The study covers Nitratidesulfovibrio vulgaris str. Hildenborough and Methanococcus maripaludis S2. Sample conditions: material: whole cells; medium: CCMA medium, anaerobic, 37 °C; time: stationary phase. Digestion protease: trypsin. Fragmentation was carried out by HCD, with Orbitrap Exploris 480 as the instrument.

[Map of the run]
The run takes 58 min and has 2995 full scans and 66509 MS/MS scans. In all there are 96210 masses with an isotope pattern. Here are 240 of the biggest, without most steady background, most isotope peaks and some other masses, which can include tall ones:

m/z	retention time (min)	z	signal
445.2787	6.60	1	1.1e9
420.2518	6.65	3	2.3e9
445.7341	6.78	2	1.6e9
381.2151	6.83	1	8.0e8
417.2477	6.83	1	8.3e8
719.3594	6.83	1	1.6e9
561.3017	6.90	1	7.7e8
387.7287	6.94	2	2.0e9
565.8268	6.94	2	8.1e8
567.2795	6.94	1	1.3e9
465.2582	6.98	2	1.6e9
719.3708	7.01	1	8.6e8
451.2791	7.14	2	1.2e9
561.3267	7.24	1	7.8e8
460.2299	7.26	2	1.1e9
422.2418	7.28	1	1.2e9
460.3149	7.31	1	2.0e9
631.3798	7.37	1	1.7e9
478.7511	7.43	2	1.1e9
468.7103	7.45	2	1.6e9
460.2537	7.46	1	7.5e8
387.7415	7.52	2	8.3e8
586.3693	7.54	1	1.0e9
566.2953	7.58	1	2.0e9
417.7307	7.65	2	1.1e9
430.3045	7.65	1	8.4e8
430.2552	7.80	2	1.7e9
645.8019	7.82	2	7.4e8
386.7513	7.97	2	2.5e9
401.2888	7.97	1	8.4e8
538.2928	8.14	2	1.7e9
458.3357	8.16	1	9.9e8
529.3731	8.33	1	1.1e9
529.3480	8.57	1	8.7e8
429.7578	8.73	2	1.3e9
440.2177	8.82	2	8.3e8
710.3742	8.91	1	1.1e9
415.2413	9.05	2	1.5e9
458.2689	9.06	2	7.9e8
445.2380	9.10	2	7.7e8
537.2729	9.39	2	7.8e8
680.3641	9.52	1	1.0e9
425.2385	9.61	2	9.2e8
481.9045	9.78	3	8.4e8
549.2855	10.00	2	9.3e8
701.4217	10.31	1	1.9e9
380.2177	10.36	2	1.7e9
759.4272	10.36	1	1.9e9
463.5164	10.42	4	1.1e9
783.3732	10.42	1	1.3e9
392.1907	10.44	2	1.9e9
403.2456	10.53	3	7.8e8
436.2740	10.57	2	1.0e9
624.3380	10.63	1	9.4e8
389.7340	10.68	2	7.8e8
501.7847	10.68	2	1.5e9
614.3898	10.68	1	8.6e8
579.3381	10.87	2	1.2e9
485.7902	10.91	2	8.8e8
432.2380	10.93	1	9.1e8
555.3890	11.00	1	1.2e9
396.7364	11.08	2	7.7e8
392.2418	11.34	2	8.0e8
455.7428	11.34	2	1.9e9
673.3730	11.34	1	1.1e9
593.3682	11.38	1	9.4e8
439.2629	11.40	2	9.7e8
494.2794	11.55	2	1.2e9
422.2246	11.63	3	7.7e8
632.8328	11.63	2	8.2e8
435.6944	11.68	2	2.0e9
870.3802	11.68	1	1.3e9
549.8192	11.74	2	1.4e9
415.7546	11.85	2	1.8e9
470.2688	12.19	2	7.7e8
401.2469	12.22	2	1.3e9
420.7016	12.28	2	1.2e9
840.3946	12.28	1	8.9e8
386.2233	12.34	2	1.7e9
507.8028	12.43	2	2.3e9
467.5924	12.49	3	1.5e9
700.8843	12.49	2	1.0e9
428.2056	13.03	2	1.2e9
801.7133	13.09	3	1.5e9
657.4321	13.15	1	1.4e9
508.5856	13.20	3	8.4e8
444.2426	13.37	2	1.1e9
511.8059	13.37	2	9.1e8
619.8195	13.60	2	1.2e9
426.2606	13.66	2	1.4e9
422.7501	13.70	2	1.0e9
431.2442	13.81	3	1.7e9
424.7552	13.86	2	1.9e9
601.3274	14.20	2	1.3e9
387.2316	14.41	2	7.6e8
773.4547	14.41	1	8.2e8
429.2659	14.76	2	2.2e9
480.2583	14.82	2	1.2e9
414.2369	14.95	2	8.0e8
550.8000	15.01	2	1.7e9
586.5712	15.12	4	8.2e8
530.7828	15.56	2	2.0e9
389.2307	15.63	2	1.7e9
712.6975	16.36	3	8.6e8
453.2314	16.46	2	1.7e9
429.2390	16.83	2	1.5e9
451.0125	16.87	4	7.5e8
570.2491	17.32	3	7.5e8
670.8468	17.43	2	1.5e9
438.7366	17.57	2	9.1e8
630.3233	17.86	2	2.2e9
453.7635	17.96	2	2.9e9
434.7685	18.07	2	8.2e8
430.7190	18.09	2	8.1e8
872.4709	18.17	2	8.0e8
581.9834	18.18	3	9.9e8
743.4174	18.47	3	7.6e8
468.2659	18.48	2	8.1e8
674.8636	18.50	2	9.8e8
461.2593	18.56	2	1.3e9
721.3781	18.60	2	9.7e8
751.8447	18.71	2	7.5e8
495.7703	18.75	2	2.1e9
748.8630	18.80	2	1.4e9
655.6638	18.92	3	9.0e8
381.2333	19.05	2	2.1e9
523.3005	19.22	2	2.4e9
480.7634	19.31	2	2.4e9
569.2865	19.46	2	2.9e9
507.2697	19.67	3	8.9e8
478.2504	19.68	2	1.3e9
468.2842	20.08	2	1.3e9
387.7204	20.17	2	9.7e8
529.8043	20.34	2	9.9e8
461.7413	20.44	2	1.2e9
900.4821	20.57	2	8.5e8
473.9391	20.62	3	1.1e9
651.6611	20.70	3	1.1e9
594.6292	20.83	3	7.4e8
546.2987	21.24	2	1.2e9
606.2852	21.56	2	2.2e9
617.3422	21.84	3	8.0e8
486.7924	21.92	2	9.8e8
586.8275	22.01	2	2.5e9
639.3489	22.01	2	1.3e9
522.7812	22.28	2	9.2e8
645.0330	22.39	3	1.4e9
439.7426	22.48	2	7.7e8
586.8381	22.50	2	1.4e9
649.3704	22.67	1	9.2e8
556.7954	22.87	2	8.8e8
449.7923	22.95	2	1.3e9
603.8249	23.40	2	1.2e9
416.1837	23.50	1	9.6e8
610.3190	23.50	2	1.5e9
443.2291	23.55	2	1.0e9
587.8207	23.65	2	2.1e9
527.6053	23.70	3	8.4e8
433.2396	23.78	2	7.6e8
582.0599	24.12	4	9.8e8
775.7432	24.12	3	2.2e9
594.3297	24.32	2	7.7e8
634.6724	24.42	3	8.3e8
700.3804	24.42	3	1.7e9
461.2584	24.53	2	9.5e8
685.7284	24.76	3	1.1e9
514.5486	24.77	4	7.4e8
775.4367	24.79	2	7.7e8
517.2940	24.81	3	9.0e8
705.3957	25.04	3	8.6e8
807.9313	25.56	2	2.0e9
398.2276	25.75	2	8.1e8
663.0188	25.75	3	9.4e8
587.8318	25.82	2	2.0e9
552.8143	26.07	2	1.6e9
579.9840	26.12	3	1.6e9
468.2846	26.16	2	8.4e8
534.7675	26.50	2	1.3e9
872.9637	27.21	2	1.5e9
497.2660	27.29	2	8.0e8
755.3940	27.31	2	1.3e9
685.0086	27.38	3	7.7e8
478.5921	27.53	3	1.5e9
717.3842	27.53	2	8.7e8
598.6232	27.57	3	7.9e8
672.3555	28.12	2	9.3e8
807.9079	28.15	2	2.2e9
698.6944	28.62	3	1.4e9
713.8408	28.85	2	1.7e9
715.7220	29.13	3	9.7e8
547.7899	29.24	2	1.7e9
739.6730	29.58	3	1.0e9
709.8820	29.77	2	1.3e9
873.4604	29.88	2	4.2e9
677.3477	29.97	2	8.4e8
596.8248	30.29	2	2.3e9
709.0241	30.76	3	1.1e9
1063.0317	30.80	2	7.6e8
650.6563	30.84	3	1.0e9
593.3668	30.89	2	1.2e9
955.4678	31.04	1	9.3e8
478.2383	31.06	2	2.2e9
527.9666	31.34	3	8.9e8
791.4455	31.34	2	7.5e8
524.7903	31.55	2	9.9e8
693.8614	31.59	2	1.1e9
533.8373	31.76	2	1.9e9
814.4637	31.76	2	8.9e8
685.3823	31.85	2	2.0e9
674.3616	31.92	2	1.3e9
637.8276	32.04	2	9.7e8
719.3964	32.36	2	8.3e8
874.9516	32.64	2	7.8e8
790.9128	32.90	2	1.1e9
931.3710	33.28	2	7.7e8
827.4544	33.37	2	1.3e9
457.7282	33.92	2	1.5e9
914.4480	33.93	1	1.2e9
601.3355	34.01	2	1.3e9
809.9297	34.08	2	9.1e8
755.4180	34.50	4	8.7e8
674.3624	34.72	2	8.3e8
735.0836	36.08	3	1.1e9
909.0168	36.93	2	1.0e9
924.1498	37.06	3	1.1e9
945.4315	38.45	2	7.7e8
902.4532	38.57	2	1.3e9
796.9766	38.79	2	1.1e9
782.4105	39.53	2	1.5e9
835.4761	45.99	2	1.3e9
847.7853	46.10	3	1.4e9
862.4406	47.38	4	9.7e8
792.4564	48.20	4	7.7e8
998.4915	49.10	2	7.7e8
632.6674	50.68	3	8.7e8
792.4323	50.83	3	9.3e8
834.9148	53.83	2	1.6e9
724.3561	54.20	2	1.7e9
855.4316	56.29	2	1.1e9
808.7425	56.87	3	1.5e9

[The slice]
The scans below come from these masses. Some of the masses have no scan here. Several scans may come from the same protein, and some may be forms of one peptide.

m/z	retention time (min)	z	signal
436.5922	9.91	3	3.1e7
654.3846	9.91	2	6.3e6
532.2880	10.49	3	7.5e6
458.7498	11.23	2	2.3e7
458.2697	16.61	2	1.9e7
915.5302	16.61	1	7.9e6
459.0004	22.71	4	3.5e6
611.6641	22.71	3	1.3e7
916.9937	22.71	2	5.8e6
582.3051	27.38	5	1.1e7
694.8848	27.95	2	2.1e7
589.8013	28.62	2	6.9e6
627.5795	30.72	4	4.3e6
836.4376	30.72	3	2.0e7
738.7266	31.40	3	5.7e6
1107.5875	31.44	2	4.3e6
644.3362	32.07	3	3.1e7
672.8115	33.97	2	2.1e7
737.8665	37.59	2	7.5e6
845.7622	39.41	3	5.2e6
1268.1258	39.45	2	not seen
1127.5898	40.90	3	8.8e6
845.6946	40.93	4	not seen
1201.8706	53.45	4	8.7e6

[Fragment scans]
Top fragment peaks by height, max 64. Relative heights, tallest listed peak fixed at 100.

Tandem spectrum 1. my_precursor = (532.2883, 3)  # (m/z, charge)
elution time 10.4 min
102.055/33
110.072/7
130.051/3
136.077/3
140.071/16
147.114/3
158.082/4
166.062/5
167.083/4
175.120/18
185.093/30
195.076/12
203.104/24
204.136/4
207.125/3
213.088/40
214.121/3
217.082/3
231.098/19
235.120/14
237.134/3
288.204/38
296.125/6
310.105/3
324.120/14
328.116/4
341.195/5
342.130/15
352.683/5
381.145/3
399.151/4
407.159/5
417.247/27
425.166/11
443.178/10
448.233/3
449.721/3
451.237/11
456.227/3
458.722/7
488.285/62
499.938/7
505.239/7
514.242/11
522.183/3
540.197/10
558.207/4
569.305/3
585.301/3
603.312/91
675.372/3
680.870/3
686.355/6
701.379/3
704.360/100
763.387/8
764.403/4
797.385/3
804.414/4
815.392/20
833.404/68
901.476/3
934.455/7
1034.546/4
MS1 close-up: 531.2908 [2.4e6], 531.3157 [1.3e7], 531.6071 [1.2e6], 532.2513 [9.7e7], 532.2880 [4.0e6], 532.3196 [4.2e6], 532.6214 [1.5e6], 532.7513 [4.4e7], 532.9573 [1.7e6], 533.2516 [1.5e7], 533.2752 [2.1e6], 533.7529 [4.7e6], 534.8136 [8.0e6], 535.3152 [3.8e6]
Match: unassigned
A peptide near this m/z would explain some peaks: ETETDAEIR (2+), giving y1 175.120, b2 231.098, y2 288.204, y3 417.247, y4 488.285, y5 603.312, y6 704.360, y7 833.404

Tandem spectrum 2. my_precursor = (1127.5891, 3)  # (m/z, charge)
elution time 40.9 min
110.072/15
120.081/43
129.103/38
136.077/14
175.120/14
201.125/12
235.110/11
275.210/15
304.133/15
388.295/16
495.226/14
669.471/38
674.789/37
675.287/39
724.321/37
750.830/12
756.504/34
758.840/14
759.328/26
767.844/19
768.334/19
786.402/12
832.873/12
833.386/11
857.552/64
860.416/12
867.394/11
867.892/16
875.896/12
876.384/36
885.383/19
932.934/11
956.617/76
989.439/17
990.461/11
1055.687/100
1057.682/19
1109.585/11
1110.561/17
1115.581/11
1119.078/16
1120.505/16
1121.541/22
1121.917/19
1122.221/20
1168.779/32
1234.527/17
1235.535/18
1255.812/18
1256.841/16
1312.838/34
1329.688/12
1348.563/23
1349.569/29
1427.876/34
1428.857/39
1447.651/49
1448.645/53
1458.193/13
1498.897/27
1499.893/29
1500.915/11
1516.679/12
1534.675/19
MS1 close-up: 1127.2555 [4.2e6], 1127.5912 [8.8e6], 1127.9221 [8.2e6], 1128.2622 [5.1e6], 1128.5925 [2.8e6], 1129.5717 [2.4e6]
Match: AFFEVEHEMNNVSFSLADGSIVVTSPAIIKK at M+1
Chance of being right: 99%
Could also be: none
Explained peaks: {"y2 +KK": 275.210, "y3 +I": 388.295, "y6 +PAI": 669.471, "y7 +S": 756.504, "y8 +T": 857.552, "y9 +V": 956.617, "y10 +V": 1055.687, "y11 +I": 1168.779, "y12 +S": 1255.812, "y13 +G": 1312.838, "y14 +D": 1427.876, "y15 +A": 1498.897, "b4": 495.226, "b7 +VEH": 860.416, "b8 +E": 989.439, "b9 +M": 1120.505, "b10 +N": 1234.527, "b11 +N": 1348.563, "b11 2+": 674.789, "b12 +V": 1447.651, "b12 2+": 724.321, "b13 +S": 1534.675, "b13 2+": 767.844, "y1-H2O": 129.103, "b13-H2O": 1516.679, "b13-H2O 2+": 758.840, "b13-NH3 2+": 759.328, "b14-NH3 2+": 832.873, "b15-H2O 2+": 875.896, "b15-NH3 2+": 876.384, "b16-NH3 2+": 932.934, "internal SL": 201.125, "internal SF": 235.110, "H immonium": 110.072, "F immonium": 120.081, "b11 2+ isotope": 675.287, "b10 isotope": 1235.535, "b11 isotope": 1349.569, "b12 isotope": 1448.645, "y15 isotope": 1499.893}

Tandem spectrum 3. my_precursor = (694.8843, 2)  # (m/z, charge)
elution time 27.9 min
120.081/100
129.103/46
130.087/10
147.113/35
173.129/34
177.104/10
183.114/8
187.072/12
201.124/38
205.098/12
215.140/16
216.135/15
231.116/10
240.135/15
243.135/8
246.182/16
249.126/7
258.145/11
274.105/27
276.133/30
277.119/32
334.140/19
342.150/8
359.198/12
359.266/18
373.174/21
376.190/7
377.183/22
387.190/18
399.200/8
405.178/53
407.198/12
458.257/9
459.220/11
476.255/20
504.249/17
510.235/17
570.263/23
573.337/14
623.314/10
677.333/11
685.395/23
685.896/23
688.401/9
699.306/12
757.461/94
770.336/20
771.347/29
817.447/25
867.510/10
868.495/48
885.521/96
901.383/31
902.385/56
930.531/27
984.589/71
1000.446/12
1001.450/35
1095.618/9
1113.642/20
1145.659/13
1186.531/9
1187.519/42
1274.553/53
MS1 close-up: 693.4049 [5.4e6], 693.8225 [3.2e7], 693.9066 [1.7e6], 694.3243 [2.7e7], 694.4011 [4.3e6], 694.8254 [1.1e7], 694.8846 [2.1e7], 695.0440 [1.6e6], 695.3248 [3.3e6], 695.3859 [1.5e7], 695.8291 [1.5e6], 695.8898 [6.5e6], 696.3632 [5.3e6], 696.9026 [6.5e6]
Match: AGFEVQGNNILVK
Chance of being right: 99%
Could also be: none
Explained peaks: {"y1 +K": 147.113, "y2 +V": 246.182, "y3 +L": 359.266, "y7": 757.461, "y8 +Q": 885.521, "y9 +V": 984.589, "y10 +E": 1113.642, "b3 +AGF": 276.133, "b4 +E": 405.178, "b5 +V": 504.249, "y1-H2O": 129.103, "y1-NH3": 130.087, "y8-NH3": 868.495, "y10-H2O": 1095.618, "a4": 377.183, "a5": 476.255, "internal GFE": 334.140, "internal FEV": 376.190, "internal VQGN": 399.200, "F immonium": 120.081}
Likely also present: ISGEVMAEYMEK (2+), giving b2 201.124, b3 258.145, b4 387.190, y3 407.198, y4 570.263, y5 699.306, y7 901.383, y8 1000.446

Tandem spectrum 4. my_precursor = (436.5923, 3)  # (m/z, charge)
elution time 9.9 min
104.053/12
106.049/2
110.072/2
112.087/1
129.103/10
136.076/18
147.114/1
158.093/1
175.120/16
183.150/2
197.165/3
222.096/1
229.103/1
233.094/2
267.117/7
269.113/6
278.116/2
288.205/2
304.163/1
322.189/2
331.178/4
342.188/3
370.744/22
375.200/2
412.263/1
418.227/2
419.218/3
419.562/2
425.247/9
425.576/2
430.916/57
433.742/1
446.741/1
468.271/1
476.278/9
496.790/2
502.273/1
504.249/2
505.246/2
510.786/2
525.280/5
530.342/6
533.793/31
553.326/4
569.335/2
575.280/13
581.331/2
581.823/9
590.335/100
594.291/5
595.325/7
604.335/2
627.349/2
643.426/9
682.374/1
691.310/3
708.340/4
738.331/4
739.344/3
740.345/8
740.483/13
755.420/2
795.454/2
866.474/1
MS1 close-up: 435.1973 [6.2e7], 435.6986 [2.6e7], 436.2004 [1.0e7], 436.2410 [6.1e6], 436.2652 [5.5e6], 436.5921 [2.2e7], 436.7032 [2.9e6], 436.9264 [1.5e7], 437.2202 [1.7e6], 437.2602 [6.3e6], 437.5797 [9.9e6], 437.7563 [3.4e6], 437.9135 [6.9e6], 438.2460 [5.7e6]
Match: KLDRLEQHIR
Chance of being right: 99%
Could also be: none
Explained peaks: {"y1 +R": 175.120, "y2 +I": 288.205, "y4 +QH": 553.326, "y5 +E": 682.374, "y6 +L": 795.454, "y7 2+ +R": 476.278, "y8 2+ +D": 533.793, "y9 2+ +L": 590.335, "b8 2+": 510.786, "y1-NH3": 158.093, "y8-NH3 2+": 525.280, "y9-H2O 2+": 581.331, "y9-NH3 2+": 581.823, "b7-NH3": 866.474, "b7-NH3 2+": 433.742, "b8-NH3 2+": 502.273, "p-NH3 3+": 430.916, "H immonium": 110.072, "R-NH3 immonium": 112.087}
Likely also present: MPLVQKR (2+), giving b2 229.103, b3 342.188, y4 530.342, y5 643.426, y6 740.483

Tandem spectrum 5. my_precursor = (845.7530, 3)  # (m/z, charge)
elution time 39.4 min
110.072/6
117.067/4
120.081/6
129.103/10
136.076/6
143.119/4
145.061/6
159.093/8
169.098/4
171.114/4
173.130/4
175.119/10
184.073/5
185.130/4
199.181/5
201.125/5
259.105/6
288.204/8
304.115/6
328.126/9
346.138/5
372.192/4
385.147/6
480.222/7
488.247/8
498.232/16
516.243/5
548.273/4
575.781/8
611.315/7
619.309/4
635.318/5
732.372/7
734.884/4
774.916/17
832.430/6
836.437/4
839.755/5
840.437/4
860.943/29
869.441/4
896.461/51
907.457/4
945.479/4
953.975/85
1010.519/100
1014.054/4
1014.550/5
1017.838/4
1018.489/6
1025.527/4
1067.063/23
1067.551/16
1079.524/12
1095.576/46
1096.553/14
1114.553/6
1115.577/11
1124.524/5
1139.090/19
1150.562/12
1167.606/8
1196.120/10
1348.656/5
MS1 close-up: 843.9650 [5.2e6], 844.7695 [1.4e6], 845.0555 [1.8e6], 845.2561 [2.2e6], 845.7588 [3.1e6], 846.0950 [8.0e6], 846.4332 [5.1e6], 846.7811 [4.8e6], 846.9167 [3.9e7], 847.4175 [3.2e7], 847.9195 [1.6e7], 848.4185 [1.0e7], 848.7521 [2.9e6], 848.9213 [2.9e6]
Match: GSGGSGLLDAGDTLRVPFAESMELR
Chance of being right: 90%
Could also be: none
Explained peaks: {"y1 +R": 175.119, "y2 +L": 288.204, "y5 +SME": 635.318, "y9": 1079.524, "y13 2+": 774.916, "y14 2+ +D": 832.430, "y15 2+ +G": 860.943, "y16 2+ +A": 896.461, "y17 2+ +D": 953.975, "y18 2+ +L": 1010.519, "y19 2+ +L": 1067.063, "y20 2+ +G": 1095.576, "y21 2+ +S": 1139.090, "y22 2+ +G": 1167.606, "y23 2+ +G": 1196.120, "b2 +GS": 145.061, "b4 +GG": 259.105, "b5 +S": 346.138, "b7 +GL": 516.243, "b23 2+": 1124.524, "b3-H2O": 184.073, "b5-H2O": 328.126, "b6-H2O": 385.147, "b7-H2O": 498.232, "b8-H2O": 611.315, "a2": 117.067, "a7": 488.247, "p-H2O 3+": 839.755, "internal GL-CO": 143.119, "internal GL": 171.114, "F immonium": 120.081}

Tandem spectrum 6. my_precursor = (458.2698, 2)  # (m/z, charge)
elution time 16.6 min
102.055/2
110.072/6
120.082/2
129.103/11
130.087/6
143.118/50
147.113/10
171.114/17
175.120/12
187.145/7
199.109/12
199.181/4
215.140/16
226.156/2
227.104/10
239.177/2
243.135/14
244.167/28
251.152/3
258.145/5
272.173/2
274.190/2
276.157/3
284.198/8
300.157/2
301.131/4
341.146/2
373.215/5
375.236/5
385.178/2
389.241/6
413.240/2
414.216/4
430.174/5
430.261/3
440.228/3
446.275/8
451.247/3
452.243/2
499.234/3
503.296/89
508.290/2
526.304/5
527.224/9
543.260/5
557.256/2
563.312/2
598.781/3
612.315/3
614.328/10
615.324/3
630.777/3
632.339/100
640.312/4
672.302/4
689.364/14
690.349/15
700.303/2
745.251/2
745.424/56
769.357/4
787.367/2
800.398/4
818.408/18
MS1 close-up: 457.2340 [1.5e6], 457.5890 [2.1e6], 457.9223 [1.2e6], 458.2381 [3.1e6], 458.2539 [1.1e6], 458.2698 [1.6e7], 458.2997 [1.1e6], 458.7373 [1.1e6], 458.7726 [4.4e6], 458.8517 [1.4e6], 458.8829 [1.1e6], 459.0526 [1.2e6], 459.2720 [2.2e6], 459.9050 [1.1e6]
Match: GIIEGATVR
Chance of being right: 99%
Could also be: none
Explained peaks: {"y1 +R": 175.120, "y2 +V": 274.190, "y3 +T": 375.236, "y4 +A": 446.275, "y5 +G": 503.296, "y6 +E": 632.339, "y7 +I": 745.424, "y7 2+": 373.215, "b2 +GI": 171.114, "b3 +I": 284.198, "b4 +E": 413.240, "y6-H2O": 614.328, "a2": 143.118, "internal IE-CO": 215.140, "internal IE": 243.135, "internal IEG": 300.157, "E immonium": 102.055}

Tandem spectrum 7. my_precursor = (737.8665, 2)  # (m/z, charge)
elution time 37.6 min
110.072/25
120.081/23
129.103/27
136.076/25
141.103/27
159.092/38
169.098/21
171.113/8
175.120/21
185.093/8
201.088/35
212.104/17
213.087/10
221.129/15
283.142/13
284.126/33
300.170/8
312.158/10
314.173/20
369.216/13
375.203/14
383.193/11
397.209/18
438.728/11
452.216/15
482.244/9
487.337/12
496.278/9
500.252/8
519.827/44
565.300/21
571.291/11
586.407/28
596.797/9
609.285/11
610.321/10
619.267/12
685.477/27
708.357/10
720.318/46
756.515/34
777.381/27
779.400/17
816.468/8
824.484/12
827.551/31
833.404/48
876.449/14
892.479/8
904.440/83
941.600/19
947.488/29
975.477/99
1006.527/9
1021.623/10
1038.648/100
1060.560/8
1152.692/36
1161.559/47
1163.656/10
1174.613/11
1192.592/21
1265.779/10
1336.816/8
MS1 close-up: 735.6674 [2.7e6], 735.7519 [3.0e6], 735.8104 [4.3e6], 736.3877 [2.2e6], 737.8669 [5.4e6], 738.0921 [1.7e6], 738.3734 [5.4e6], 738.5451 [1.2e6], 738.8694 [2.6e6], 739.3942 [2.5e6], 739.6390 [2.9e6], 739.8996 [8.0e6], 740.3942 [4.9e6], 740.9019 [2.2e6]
Match: EALWAALTEDEAR
Chance of being right: 99%
Could also be: none
Explained peaks: {"y1 +R": 175.120, "y3 +EA": 375.203, "y5 +ED": 619.267, "y6 +T": 720.318, "y7 +L": 833.404, "y8 +A": 904.440, "y9 +A": 975.477, "y10 +W": 1161.559, "b2 +EA": 201.088, "b3 +L": 314.173, "b4 +W": 500.252, "b5 +A": 571.291, "b4-H2O": 482.244, "W immonium": 159.092}

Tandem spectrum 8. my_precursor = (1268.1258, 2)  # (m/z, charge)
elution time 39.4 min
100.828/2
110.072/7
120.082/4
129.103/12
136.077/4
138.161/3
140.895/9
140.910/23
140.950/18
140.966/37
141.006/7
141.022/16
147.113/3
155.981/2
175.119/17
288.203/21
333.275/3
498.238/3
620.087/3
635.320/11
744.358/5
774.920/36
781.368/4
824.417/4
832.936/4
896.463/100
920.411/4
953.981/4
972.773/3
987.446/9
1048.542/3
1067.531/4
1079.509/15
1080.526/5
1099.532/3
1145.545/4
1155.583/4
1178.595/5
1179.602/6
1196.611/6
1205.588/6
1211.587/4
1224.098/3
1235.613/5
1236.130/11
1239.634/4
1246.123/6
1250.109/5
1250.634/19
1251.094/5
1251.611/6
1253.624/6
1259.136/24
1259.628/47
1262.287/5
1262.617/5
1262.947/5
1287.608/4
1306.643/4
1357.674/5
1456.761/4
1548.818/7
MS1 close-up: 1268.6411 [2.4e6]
The same neutral mass as scan 5, in a different charge state and at about the same time. Shared peaks include scan 5's y1, y2, y5, y9, y13 2+, y16 2+ and y17 2+.
Match: GSGGSGLLDAGDTLRVPFAESMELR
Chance of being right: 90%
Could also be: none
Explained peaks: {"y1 +R": 175.119, "y2 +L": 288.203, "y5 +SME": 635.320, "y9": 1079.509, "y10 +V": 1178.595, "y13 +TLR": 1548.818, "y13 2+": 774.920, "y16 2+ +AGD": 896.463, "y17 2+ +D": 953.981, "y24 2+": 1239.634, "b9": 744.358, "b12 +AGD": 987.446, "b15 +TLR": 1357.674, "b16 +V": 1456.761, "b7-H2O": 498.238, "p-H2O 2+": 1259.136, "p-NH3 2+": 1259.628, "F immonium": 120.082, "y10 isotope": 1179.602}

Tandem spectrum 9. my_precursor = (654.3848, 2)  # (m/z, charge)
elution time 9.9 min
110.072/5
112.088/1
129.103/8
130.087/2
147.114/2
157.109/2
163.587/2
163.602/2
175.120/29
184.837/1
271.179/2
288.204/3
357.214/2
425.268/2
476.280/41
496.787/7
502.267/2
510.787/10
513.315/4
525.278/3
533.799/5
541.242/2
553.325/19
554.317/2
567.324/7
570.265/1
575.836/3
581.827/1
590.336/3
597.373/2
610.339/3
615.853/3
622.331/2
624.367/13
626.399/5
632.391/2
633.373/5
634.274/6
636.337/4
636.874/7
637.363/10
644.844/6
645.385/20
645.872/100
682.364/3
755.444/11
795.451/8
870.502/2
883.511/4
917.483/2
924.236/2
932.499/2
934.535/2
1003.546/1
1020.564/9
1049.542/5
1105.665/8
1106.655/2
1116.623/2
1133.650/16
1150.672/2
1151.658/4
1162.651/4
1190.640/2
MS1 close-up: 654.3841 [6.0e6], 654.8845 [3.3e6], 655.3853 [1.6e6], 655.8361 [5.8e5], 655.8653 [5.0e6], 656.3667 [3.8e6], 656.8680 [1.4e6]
Same neutral mass as scan 4, at another charge and at about the same time. Shared peaks include scan 4's y1, y2, y4, y5, y6, y7 2+, y8 2+ and y9 2+.
Match: KLDRLEQHIR
Chance of being right: 99%
Could also be: none
Explained peaks: {"y1 +R": 175.120, "y2 +I": 288.204, "y3 +H": 425.268, "y4 +Q": 553.325, "y5 +E": 682.364, "y6 +L": 795.451, "y7 2+ +R": 476.280, "y8 2+ +D": 533.799, "y9 2+ +L": 590.336, "b3 +KLD": 357.214, "b4 +R": 513.315, "b5 +L": 626.399, "b6 +E": 755.444, "b7 +Q": 883.511, "b8 +H": 1020.564, "b8 2+": 510.787, "b9 +I": 1133.650, "b9 2+": 567.324, "y1-H2O": 157.109, "y2-NH3": 271.179, "y7-NH3": 934.535, "y8-NH3": 1049.542, "y8-NH3 2+": 525.278, "y9-NH3": 1162.651, "y9-NH3 2+": 581.827, "b8-NH3": 1003.546, "b8-NH3 2+": 502.267, "b9-NH3": 1116.623, "p-H2O 2+": 645.385, "p-NH3 2+": 645.872, "H immonium": 110.072, "R-NH3 immonium": 112.088}

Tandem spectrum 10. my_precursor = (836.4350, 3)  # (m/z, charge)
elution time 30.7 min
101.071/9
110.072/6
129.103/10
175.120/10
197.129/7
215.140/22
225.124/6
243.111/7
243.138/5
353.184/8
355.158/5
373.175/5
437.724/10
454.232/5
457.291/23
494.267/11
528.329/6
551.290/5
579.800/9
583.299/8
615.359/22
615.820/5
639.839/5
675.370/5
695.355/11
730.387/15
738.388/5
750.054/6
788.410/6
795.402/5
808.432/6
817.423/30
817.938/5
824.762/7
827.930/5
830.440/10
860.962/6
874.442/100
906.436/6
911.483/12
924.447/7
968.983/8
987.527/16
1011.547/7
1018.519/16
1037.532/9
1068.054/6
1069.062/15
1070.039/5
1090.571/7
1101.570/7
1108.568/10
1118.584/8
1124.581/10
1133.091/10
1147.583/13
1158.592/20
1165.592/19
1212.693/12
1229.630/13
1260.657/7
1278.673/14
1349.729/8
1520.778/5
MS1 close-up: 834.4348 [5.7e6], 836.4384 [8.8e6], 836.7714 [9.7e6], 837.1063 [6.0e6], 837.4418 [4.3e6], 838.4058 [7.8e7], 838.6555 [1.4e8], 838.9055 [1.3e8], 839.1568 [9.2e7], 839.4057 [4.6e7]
Match: ELQDSLTHIAGIAGNLGSDSAPGKR
Chance of being right: 99%
Could also be: none
Explained peaks: {"y1 +R": 175.120, "y4 +PGK": 457.291, "y5 +A": 528.329, "y6 +S": 615.359, "y7 +D": 730.387, "y8 +S": 817.423, "y9 +G": 874.442, "y9 2+": 437.724, "y10 +L": 987.527, "y10 2+": 494.267, "y11 +N": 1101.570, "y11 2+": 551.290, "y12 +G": 1158.592, "y12 2+": 579.800, "y13 +A": 1229.630, "y18 2+": 860.962, "y19 2+ +T": 911.483, "y21 2+ +SL": 1011.547, "y22 2+ +D": 1069.062, "y23 2+ +Q": 1133.091, "b2 +EL": 243.138, "b8": 924.447, "b9 +I": 1037.532, "b10 +A": 1108.568, "b11 +G": 1165.592, "b11 2+": 583.299, "b12 +I": 1278.673, "b12 2+": 639.839, "b15 +AGN": 1520.778, "y23-NH3 2+": 1124.581, "b2-H2O": 225.124, "b3-H2O": 353.184, "b8-H2O": 906.436, "b11-H2O": 1147.583, "b12-H2O": 1260.657, "b14-NH3 2+": 695.355, "b16-H2O 2+": 808.432, "a2": 215.140, "p-H2O 3+": 830.440, "internal AGN": 243.111, "internal LGSD": 373.175, "Q immonium": 101.071, "H immonium": 110.072}

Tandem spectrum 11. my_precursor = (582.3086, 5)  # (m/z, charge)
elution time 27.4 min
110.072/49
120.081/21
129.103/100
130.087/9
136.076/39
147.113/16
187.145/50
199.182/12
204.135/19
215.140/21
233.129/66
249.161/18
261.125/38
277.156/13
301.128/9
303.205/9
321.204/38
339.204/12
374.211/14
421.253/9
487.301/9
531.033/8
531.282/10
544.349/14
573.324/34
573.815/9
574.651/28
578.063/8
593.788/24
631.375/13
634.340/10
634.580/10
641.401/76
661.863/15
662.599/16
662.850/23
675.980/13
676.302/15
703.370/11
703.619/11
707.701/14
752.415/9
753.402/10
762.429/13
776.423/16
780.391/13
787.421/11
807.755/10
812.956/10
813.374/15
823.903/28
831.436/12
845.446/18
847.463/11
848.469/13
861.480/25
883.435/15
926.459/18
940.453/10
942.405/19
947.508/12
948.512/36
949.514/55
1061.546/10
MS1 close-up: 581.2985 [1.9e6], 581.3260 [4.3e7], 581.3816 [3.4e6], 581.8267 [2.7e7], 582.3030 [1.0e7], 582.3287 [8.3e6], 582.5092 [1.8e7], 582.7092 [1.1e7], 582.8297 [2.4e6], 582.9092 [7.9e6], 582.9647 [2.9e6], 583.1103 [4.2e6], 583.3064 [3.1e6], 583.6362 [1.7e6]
Match: PYLLYHHFDPTFDHQNLKPGLAVGK
Chance of being right: 99%
Could also be: none
Explained peaks: {"y1 +K": 147.113, "y2 +G": 204.135, "y3 +V": 303.205, "y6 +GLA": 544.349, "y7 +P": 641.401, "y7 2+": 321.204, "y12 2+": 631.375, "y12 3+": 421.253, "y14 2+ +FD": 762.429, "y15 2+ +T": 812.956, "y16 2+ +P": 861.480, "y16 3+": 574.651, "y19 3+ +HFD": 707.701, "y20 3+ +H": 753.402, "y21 3+ +Y": 807.755, "y22 3+ +L": 845.446, "b2 +PY": 261.125, "b3 +L": 374.211, "b4 +L": 487.301, "b6 +YH": 787.421, "b9 2+ +HFD": 593.788, "b13 2+": 823.903, "b16 3+ +HQN": 675.980, "y1-H2O": 129.103, "y1-NH3": 130.087, "a2": 233.129, "internal YL-CO": 249.161, "internal YL": 277.156, "internal PGLA": 339.204, "H immonium": 110.072, "F immonium": 120.081, "Y immonium": 136.076}

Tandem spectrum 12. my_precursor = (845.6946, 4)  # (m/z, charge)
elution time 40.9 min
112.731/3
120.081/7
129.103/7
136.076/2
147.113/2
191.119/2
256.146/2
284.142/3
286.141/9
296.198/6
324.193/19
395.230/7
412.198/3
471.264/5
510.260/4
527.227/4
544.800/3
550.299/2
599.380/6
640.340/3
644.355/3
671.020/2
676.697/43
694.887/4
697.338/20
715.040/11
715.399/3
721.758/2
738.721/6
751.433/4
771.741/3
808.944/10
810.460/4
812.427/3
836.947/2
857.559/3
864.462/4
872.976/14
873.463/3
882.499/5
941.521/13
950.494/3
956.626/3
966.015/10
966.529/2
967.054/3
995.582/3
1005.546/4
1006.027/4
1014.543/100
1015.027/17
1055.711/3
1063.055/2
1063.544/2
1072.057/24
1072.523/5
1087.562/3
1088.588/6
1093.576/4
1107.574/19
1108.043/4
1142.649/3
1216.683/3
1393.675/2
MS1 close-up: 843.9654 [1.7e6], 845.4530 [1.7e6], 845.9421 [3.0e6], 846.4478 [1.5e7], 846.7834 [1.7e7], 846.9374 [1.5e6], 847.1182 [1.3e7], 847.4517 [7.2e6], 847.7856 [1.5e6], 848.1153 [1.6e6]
Match: AFFEVEHEMNNVSFSLADGSIVVTSPAIIKK
Chance of being right: 60%
Could also be: anything else, probability 40%
Explained peaks: {"y1 +K": 147.113, "y8": 857.559, "y9 +V": 956.626, "y19 2+": 967.054, "y1-H2O": 129.103, "a2": 191.119, "F immonium": 120.081}

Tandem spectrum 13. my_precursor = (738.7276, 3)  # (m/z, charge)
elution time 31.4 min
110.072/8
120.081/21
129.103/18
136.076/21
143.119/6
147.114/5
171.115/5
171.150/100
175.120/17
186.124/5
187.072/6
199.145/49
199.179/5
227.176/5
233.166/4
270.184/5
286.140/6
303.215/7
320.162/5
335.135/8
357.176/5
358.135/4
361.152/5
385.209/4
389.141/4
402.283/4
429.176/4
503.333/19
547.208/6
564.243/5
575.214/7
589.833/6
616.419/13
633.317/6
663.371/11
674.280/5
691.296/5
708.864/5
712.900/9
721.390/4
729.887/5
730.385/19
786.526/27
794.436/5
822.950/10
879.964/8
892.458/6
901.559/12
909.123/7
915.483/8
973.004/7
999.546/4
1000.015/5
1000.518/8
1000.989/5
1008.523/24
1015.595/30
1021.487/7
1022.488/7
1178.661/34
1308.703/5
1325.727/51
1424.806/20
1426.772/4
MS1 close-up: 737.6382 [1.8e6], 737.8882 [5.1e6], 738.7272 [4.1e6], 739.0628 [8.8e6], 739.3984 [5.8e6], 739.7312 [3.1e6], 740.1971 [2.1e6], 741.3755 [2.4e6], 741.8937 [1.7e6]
Match: VVADANGYVFYNDGLITVKR
Chance of being right: 99%
Could also be: none
Explained peaks: {"y1 +R": 175.120, "y2 +K": 303.215, "y3 +V": 402.283, "y4 +T": 503.333, "y5 +I": 616.419, "y7 +GL": 786.526, "y8 +D": 901.559, "y9 +N": 1015.595, "y10 +Y": 1178.661, "y10 2+": 589.833, "y11 +F": 1325.727, "y11 2+": 663.371, "y12 +V": 1424.806, "y12 2+": 712.900, "y13 2+ +Y": 794.436, "y14 2+ +G": 822.950, "y15 2+ +N": 879.964, "y16 2+ +A": 915.483, "y17 2+ +D": 973.004, "y18 2+ +A": 1008.523, "b2 +VV": 199.145, "b3 +A": 270.184, "b4 +D": 385.209, "y11-NH3": 1308.703, "y18-NH3 2+": 1000.015, "a2": 171.150, "internal VA-CO": 143.119, "internal VA": 171.115, "internal AD": 187.072, "internal LI": 227.176, "internal VAD": 286.140, "internal GYV": 320.162, "internal NGY": 335.135, "internal VADA": 357.176, "internal DANG": 358.135, "F immonium": 120.081, "Y immonium": 136.076, "y18-NH3 2+ isotope": 1000.518}

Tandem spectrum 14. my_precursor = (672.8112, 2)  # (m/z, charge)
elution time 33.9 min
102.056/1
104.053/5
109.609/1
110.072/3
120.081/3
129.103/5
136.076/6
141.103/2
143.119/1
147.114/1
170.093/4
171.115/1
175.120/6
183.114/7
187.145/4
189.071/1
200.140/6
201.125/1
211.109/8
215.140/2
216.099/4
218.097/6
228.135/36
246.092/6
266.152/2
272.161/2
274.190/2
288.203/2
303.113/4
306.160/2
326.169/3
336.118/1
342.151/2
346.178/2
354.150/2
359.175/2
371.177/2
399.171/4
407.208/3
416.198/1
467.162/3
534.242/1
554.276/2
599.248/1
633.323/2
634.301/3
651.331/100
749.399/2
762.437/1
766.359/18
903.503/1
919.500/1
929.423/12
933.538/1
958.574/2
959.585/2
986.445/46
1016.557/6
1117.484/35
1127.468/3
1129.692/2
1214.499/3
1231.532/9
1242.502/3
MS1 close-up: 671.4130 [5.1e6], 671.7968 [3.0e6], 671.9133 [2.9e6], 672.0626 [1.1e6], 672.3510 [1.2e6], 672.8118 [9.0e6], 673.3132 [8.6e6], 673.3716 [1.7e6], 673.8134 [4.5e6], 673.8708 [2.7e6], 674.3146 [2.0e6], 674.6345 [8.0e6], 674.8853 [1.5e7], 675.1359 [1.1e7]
Match: INMGYDPFTMR
Chance of being right: 99%
Could also be: none
Explained peaks: {"y1 +R": 175.120, "y2 +M": 306.160, "y3 +T": 407.208, "y4 +F": 554.276, "y5 +P": 651.331, "y5 2+": 326.169, "y6 +D": 766.359, "y7 +Y": 929.423, "y8 +G": 986.445, "y9 +M": 1117.484, "y10 +N": 1231.532, "b2 +IN": 228.135, "b3 +M": 359.175, "b4 +G": 416.198, "y5-H2O": 633.323, "y5-NH3": 634.301, "y10-NH3": 1214.499, "b2-NH3": 211.109, "b3-NH3": 342.151, "b4-NH3": 399.171, "a2": 200.140, "internal MG": 189.071, "internal NM-CO": 218.097, "internal NM": 246.092, "internal NMG": 303.113, "internal GYD": 336.118, "internal PFT": 346.178, "internal MGYD": 467.162, "M immonium": 104.053, "F immonium": 120.081, "Y immonium": 136.076}

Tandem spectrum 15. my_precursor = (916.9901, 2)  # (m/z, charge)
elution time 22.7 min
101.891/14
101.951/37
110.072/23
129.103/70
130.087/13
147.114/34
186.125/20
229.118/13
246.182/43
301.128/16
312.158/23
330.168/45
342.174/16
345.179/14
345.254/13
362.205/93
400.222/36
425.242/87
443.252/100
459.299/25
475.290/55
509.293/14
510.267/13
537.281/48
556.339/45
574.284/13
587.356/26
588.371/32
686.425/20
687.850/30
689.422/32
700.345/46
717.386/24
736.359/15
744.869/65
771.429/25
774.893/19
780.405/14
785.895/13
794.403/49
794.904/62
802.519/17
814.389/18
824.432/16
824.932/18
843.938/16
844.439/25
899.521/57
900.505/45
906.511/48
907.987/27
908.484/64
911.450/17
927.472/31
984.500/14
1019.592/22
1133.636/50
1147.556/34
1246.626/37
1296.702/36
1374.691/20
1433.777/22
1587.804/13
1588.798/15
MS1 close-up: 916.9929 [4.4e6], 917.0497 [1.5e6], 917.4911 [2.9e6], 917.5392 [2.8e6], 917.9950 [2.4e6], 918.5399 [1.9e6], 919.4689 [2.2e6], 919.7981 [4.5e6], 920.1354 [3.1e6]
Match: GKVDHYNLGYVQNVVK
Chance of being right: 99%
Could also be: none
Explained peaks: {"y1 +K": 147.114, "y2 +V": 246.182, "y3 +V": 345.254, "y4 +N": 459.299, "y5 +Q": 587.356, "y6 +V": 686.425, "y8 +GY": 906.511, "y9 +L": 1019.592, "y10 +N": 1133.636, "y11 +Y": 1296.702, "y12 +H": 1433.777, "y12 2+": 717.386, "y13 2+ +D": 774.893, "y14 2+ +V": 824.432, "b2 +GK": 186.125, "b4 +VD": 400.222, "b5 +H": 537.281, "b6 +Y": 700.345, "b7 +N": 814.389, "b8 +L": 927.472, "b9 +G": 984.500, "b10 +Y": 1147.556, "b10 2+": 574.284, "b11 +V": 1246.626, "b12 +Q": 1374.691, "b12 2+": 687.850, "b13 2+ +N": 744.869, "b14 +V": 1587.804, "b14 2+": 794.403, "b15 2+ +V": 843.938, "y1-H2O": 129.103, "y1-NH3": 130.087, "b13-NH3 2+": 736.359, "b14-NH3 2+": 785.895, "p-H2O 2+": 907.987, "p-NH3 2+": 908.484, "H immonium": 110.072, "b14 2+ isotope": 794.904, "y14 2+ isotope": 824.932, "b15 2+ isotope": 844.439, "b14 isotope": 1588.798}

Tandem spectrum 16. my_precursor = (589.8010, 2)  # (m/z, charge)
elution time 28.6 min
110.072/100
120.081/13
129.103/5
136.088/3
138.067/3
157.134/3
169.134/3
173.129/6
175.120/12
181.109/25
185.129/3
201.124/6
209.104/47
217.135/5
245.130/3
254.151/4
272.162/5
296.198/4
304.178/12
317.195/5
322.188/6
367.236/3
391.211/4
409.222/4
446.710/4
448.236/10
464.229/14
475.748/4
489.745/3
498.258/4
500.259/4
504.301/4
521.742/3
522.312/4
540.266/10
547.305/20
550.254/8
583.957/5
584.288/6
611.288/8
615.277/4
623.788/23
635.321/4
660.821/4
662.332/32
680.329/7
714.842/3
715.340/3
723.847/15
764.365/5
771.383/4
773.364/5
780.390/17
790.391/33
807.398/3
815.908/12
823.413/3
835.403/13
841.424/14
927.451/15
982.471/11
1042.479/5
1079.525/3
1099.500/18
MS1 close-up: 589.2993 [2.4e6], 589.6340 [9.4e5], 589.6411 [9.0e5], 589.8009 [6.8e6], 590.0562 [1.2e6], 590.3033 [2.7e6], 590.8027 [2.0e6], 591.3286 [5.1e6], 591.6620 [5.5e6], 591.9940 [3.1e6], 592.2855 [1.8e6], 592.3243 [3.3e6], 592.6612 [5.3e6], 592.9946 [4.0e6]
Relative to scan 8, the neutral mass is about 1356.65 Da lighter. Recurring here: that scan's y1, y5 and y9.
Match: VPFAESMELR
Chance of being right: 90%
Could also be: none
Explained peaks: {"y1 +R": 175.120, "y5": 635.321, "y6 +E": 764.365, "y7 +A": 835.403, "y8 +F": 982.471, "y9 +P": 1079.525, "y9 2+": 540.266, "a2": 169.134, "F immonium": 120.081}

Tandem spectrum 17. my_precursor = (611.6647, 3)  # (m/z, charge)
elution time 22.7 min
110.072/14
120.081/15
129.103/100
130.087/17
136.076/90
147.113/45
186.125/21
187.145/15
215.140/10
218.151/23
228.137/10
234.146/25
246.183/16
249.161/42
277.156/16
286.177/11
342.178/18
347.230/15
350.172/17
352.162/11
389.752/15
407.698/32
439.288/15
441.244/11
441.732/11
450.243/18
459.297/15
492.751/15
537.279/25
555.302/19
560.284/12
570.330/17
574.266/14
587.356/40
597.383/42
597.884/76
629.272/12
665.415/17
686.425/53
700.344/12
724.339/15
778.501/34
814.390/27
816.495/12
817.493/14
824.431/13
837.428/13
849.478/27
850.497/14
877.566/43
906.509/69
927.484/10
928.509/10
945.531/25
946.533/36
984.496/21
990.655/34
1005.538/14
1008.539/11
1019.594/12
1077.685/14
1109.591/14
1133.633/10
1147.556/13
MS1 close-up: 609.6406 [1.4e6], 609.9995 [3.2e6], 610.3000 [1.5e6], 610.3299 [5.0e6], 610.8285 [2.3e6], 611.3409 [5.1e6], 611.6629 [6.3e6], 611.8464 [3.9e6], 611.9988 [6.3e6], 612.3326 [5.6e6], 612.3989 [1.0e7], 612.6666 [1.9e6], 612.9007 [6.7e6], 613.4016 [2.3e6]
Same neutral mass as scan 15, in a different charge state and at about the same time. The peaks in common include that scan's y2, y4, y5, y6, y8, y9, y10 and y14 2+.
Match: GKVDHYNLGYVQNVVK
Chance of being right: 99%
Could also be: none
Explained peaks: {"y1 +K": 147.113, "y2 +V": 246.183, "y4 +NV": 459.297, "y5 +Q": 587.356, "y6 +V": 686.425, "y7 +Y": 849.478, "y8 +G": 906.509, "y9 +L": 1019.594, "y10 +N": 1133.633, "y14 2+": 824.431, "b2 +GK": 186.125, "b5 +VDH": 537.279, "b6 +Y": 700.344, "b7 +N": 814.390, "b7 2+": 407.698, "b8 +L": 927.484, "b9 +G": 984.496, "b9 2+": 492.751, "b10 +Y": 1147.556, "y1-H2O": 129.103, "y1-NH3": 130.087, "y5-NH3": 570.330, "internal NL": 228.137, "internal VQN": 342.178, "internal VDH": 352.162, "H immonium": 110.072, "Y immonium": 136.076}
Likely also present: AARPVAVLVLSK (2+), giving y2 234.146, y3 347.230, b7 665.415, b8 778.501, b9 877.566, b10 990.655, b11 1077.685

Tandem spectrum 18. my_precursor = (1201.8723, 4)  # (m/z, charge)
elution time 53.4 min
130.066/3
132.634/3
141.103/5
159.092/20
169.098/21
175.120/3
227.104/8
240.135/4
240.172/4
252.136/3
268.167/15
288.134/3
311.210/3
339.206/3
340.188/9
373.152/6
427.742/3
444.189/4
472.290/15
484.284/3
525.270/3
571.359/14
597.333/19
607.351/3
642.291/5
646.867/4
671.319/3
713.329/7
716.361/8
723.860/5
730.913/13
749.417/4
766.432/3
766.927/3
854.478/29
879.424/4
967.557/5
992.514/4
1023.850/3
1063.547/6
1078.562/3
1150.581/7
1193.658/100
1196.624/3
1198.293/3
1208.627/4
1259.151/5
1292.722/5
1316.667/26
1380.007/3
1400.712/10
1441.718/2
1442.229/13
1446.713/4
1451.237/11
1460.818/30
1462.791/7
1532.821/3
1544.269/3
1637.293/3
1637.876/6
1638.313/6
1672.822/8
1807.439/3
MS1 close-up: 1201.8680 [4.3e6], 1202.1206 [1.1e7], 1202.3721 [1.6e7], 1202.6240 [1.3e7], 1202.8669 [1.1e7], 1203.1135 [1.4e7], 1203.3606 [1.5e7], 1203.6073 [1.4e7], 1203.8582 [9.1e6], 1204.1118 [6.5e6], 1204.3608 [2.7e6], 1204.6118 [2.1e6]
Match: not identified

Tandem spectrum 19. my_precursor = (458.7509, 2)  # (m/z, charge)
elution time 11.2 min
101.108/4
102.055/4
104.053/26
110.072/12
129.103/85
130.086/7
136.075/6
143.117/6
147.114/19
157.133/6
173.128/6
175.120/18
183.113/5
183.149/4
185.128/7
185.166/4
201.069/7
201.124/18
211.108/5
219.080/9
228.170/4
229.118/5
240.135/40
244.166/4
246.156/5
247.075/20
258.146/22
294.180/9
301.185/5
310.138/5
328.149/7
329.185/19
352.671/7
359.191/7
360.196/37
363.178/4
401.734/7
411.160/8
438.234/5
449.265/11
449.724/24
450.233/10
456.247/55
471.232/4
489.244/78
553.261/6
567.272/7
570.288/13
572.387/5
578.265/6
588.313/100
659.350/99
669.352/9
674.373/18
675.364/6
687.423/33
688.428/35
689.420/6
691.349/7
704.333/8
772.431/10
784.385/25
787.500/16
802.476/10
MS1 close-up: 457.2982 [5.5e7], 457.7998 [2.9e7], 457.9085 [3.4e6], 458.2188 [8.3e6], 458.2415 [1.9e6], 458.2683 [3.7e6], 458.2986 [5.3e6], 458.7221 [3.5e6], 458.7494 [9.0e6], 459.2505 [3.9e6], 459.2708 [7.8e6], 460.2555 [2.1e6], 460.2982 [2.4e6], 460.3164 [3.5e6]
Match: GSLAVEGGAR
Chance of being right: 99%
Could also be: none
Explained peaks: {"y1 +R": 175.120, "y2 +A": 246.156, "y4 +GG": 360.196, "y5 +E": 489.244, "y6 +V": 588.313, "y7 +A": 659.350, "y8 +L": 772.431, "b3 +GSL": 258.146, "b4 +A": 329.185, "y5-H2O": 471.232, "b3-H2O": 240.135, "a4": 301.185, "p-NH3 2+": 450.233, "internal LA-CO": 157.133, "internal SL-CO": 173.128, "internal SL-H2O": 183.113, "internal LA": 185.128, "internal SL": 201.124, "internal VE-H2O": 211.108, "internal VE": 229.118, "E immonium": 102.055}
Likely also present: MDVNPPDK (2+), giving y1 147.114, b2 247.075, y3 359.191, y4 456.247, y5 570.288, y7 784.385

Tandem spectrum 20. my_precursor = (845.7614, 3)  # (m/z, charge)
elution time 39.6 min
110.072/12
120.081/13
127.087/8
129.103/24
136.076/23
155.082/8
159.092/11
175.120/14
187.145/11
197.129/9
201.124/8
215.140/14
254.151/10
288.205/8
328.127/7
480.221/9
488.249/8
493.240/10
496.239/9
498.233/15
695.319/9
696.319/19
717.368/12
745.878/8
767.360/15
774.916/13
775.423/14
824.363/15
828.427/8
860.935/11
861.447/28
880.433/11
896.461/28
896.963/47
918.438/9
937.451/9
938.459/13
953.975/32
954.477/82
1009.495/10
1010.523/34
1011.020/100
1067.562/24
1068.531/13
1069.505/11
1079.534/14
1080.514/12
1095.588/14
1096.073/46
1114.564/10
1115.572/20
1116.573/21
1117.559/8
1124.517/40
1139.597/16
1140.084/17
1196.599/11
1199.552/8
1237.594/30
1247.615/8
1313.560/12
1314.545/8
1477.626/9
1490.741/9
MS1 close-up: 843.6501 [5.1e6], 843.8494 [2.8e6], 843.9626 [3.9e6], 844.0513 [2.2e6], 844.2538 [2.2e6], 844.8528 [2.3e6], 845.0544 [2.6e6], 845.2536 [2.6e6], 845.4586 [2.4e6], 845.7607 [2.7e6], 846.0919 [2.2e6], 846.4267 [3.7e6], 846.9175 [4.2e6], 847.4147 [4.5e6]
Same precursor as scan 5 and at about the same time. Shared peaks include scan 5's y2, y9, y13 2+, y15 2+, y16 2+, y17 2+, y18 2+ and y20 2+.
Match: GSGGSGLLDAGDTLRVPFAESMELR
Chance of being right: 90%
Could also be: none
Explained peaks: {"y1 +R": 175.120, "y2 +L": 288.205, "y9": 1079.534, "y13 2+": 774.916, "y15 2+ +GD": 860.935, "y16 2+ +A": 896.461, "y17 2+ +D": 953.975, "y18 2+ +L": 1010.523, "y20 2+ +GL": 1095.588, "b23 2+": 1124.517, "b5-H2O": 328.127, "b7-H2O": 498.233, "F immonium": 120.081, "y13 2+ isotope": 775.423, "y16 2+ isotope": 896.963}

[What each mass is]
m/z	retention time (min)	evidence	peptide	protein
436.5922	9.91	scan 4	KLDRLEQHIR	DUF342 domain-containing protein (Q72C36)
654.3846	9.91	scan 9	KLDRLEQHIR	DUF342 domain-containing protein (Q72C36)
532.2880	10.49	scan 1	no label	-
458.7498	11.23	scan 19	GSLAVEGGAR	DUF342 domain-containing protein (Q72C36)
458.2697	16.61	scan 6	GIIEGATVR	DUF342 domain-containing protein (Q72C36)
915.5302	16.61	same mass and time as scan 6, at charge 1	GIIEGATVR	DUF342 domain-containing protein (Q72C36)
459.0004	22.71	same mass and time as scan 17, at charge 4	GKVDHYNLGYVQNVVK	DUF342 domain-containing protein (Q72C36)
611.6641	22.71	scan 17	GKVDHYNLGYVQNVVK	DUF342 domain-containing protein (Q72C36)
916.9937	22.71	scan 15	GKVDHYNLGYVQNVVK	DUF342 domain-containing protein (Q72C36)
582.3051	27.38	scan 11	PYLLYHHFDPTFDHQNLKPGLAVGK	DUF342 domain-containing protein (Q72C36)
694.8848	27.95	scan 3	AGFEVQGNNILVK	DUF342 domain-containing protein (Q72C36)
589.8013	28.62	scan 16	VPFAESMELR	DUF342 domain-containing protein (Q72C36)
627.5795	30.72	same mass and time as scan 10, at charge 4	ELQDSLTHIAGIAGNLGSDSAPGKR	DUF342 domain-containing protein (Q72C36)
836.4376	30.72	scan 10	ELQDSLTHIAGIAGNLGSDSAPGKR	DUF342 domain-containing protein (Q72C36)
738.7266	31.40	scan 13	VVADANGYVFYNDGLITVKR	DUF342 domain-containing protein (Q72C36)
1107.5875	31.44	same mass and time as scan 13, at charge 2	VVADANGYVFYNDGLITVKR	DUF342 domain-containing protein (Q72C36)
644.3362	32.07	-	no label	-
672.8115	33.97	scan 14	INMGYDPFTMR	DUF342 domain-containing protein (Q72C36)
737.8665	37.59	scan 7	EALWAALTEDEAR	DUF342 domain-containing protein (Q72C36)
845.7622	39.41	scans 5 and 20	GSGGSGLLDAGDTLRVPFAESMELR	DUF342 domain-containing protein (Q72C36)
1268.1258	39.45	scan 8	GSGGSGLLDAGDTLRVPFAESMELR	DUF342 domain-containing protein (Q72C36)
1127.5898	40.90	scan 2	AFFEVEHEMNNVSFSLADGSIVVTSPAIIKK at M+1	DUF342 domain-containing protein (Q72C36)
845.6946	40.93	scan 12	AFFEVEHEMNNVSFSLADGSIVVTSPAIIKK (uncertain)	DUF342 domain-containing protein (Q72C36), if the peptide is right
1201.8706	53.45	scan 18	no label	-

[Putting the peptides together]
- Scans 2, 3, 4, 5, 6, 7, 8, 9, 10, 11, 13, 14, 15, 16, 17, 19 and 20: 13 peptides of DUF342 domain-containing protein (DVU_1448, Q72C36, Nitratidesulfovibrio vulgaris). These scans cover residues 2-42, 87-106, 135-156, 159-193, 250-295, 311-323 and 346-376 of its 378 residues. Scan 12 may belong here too.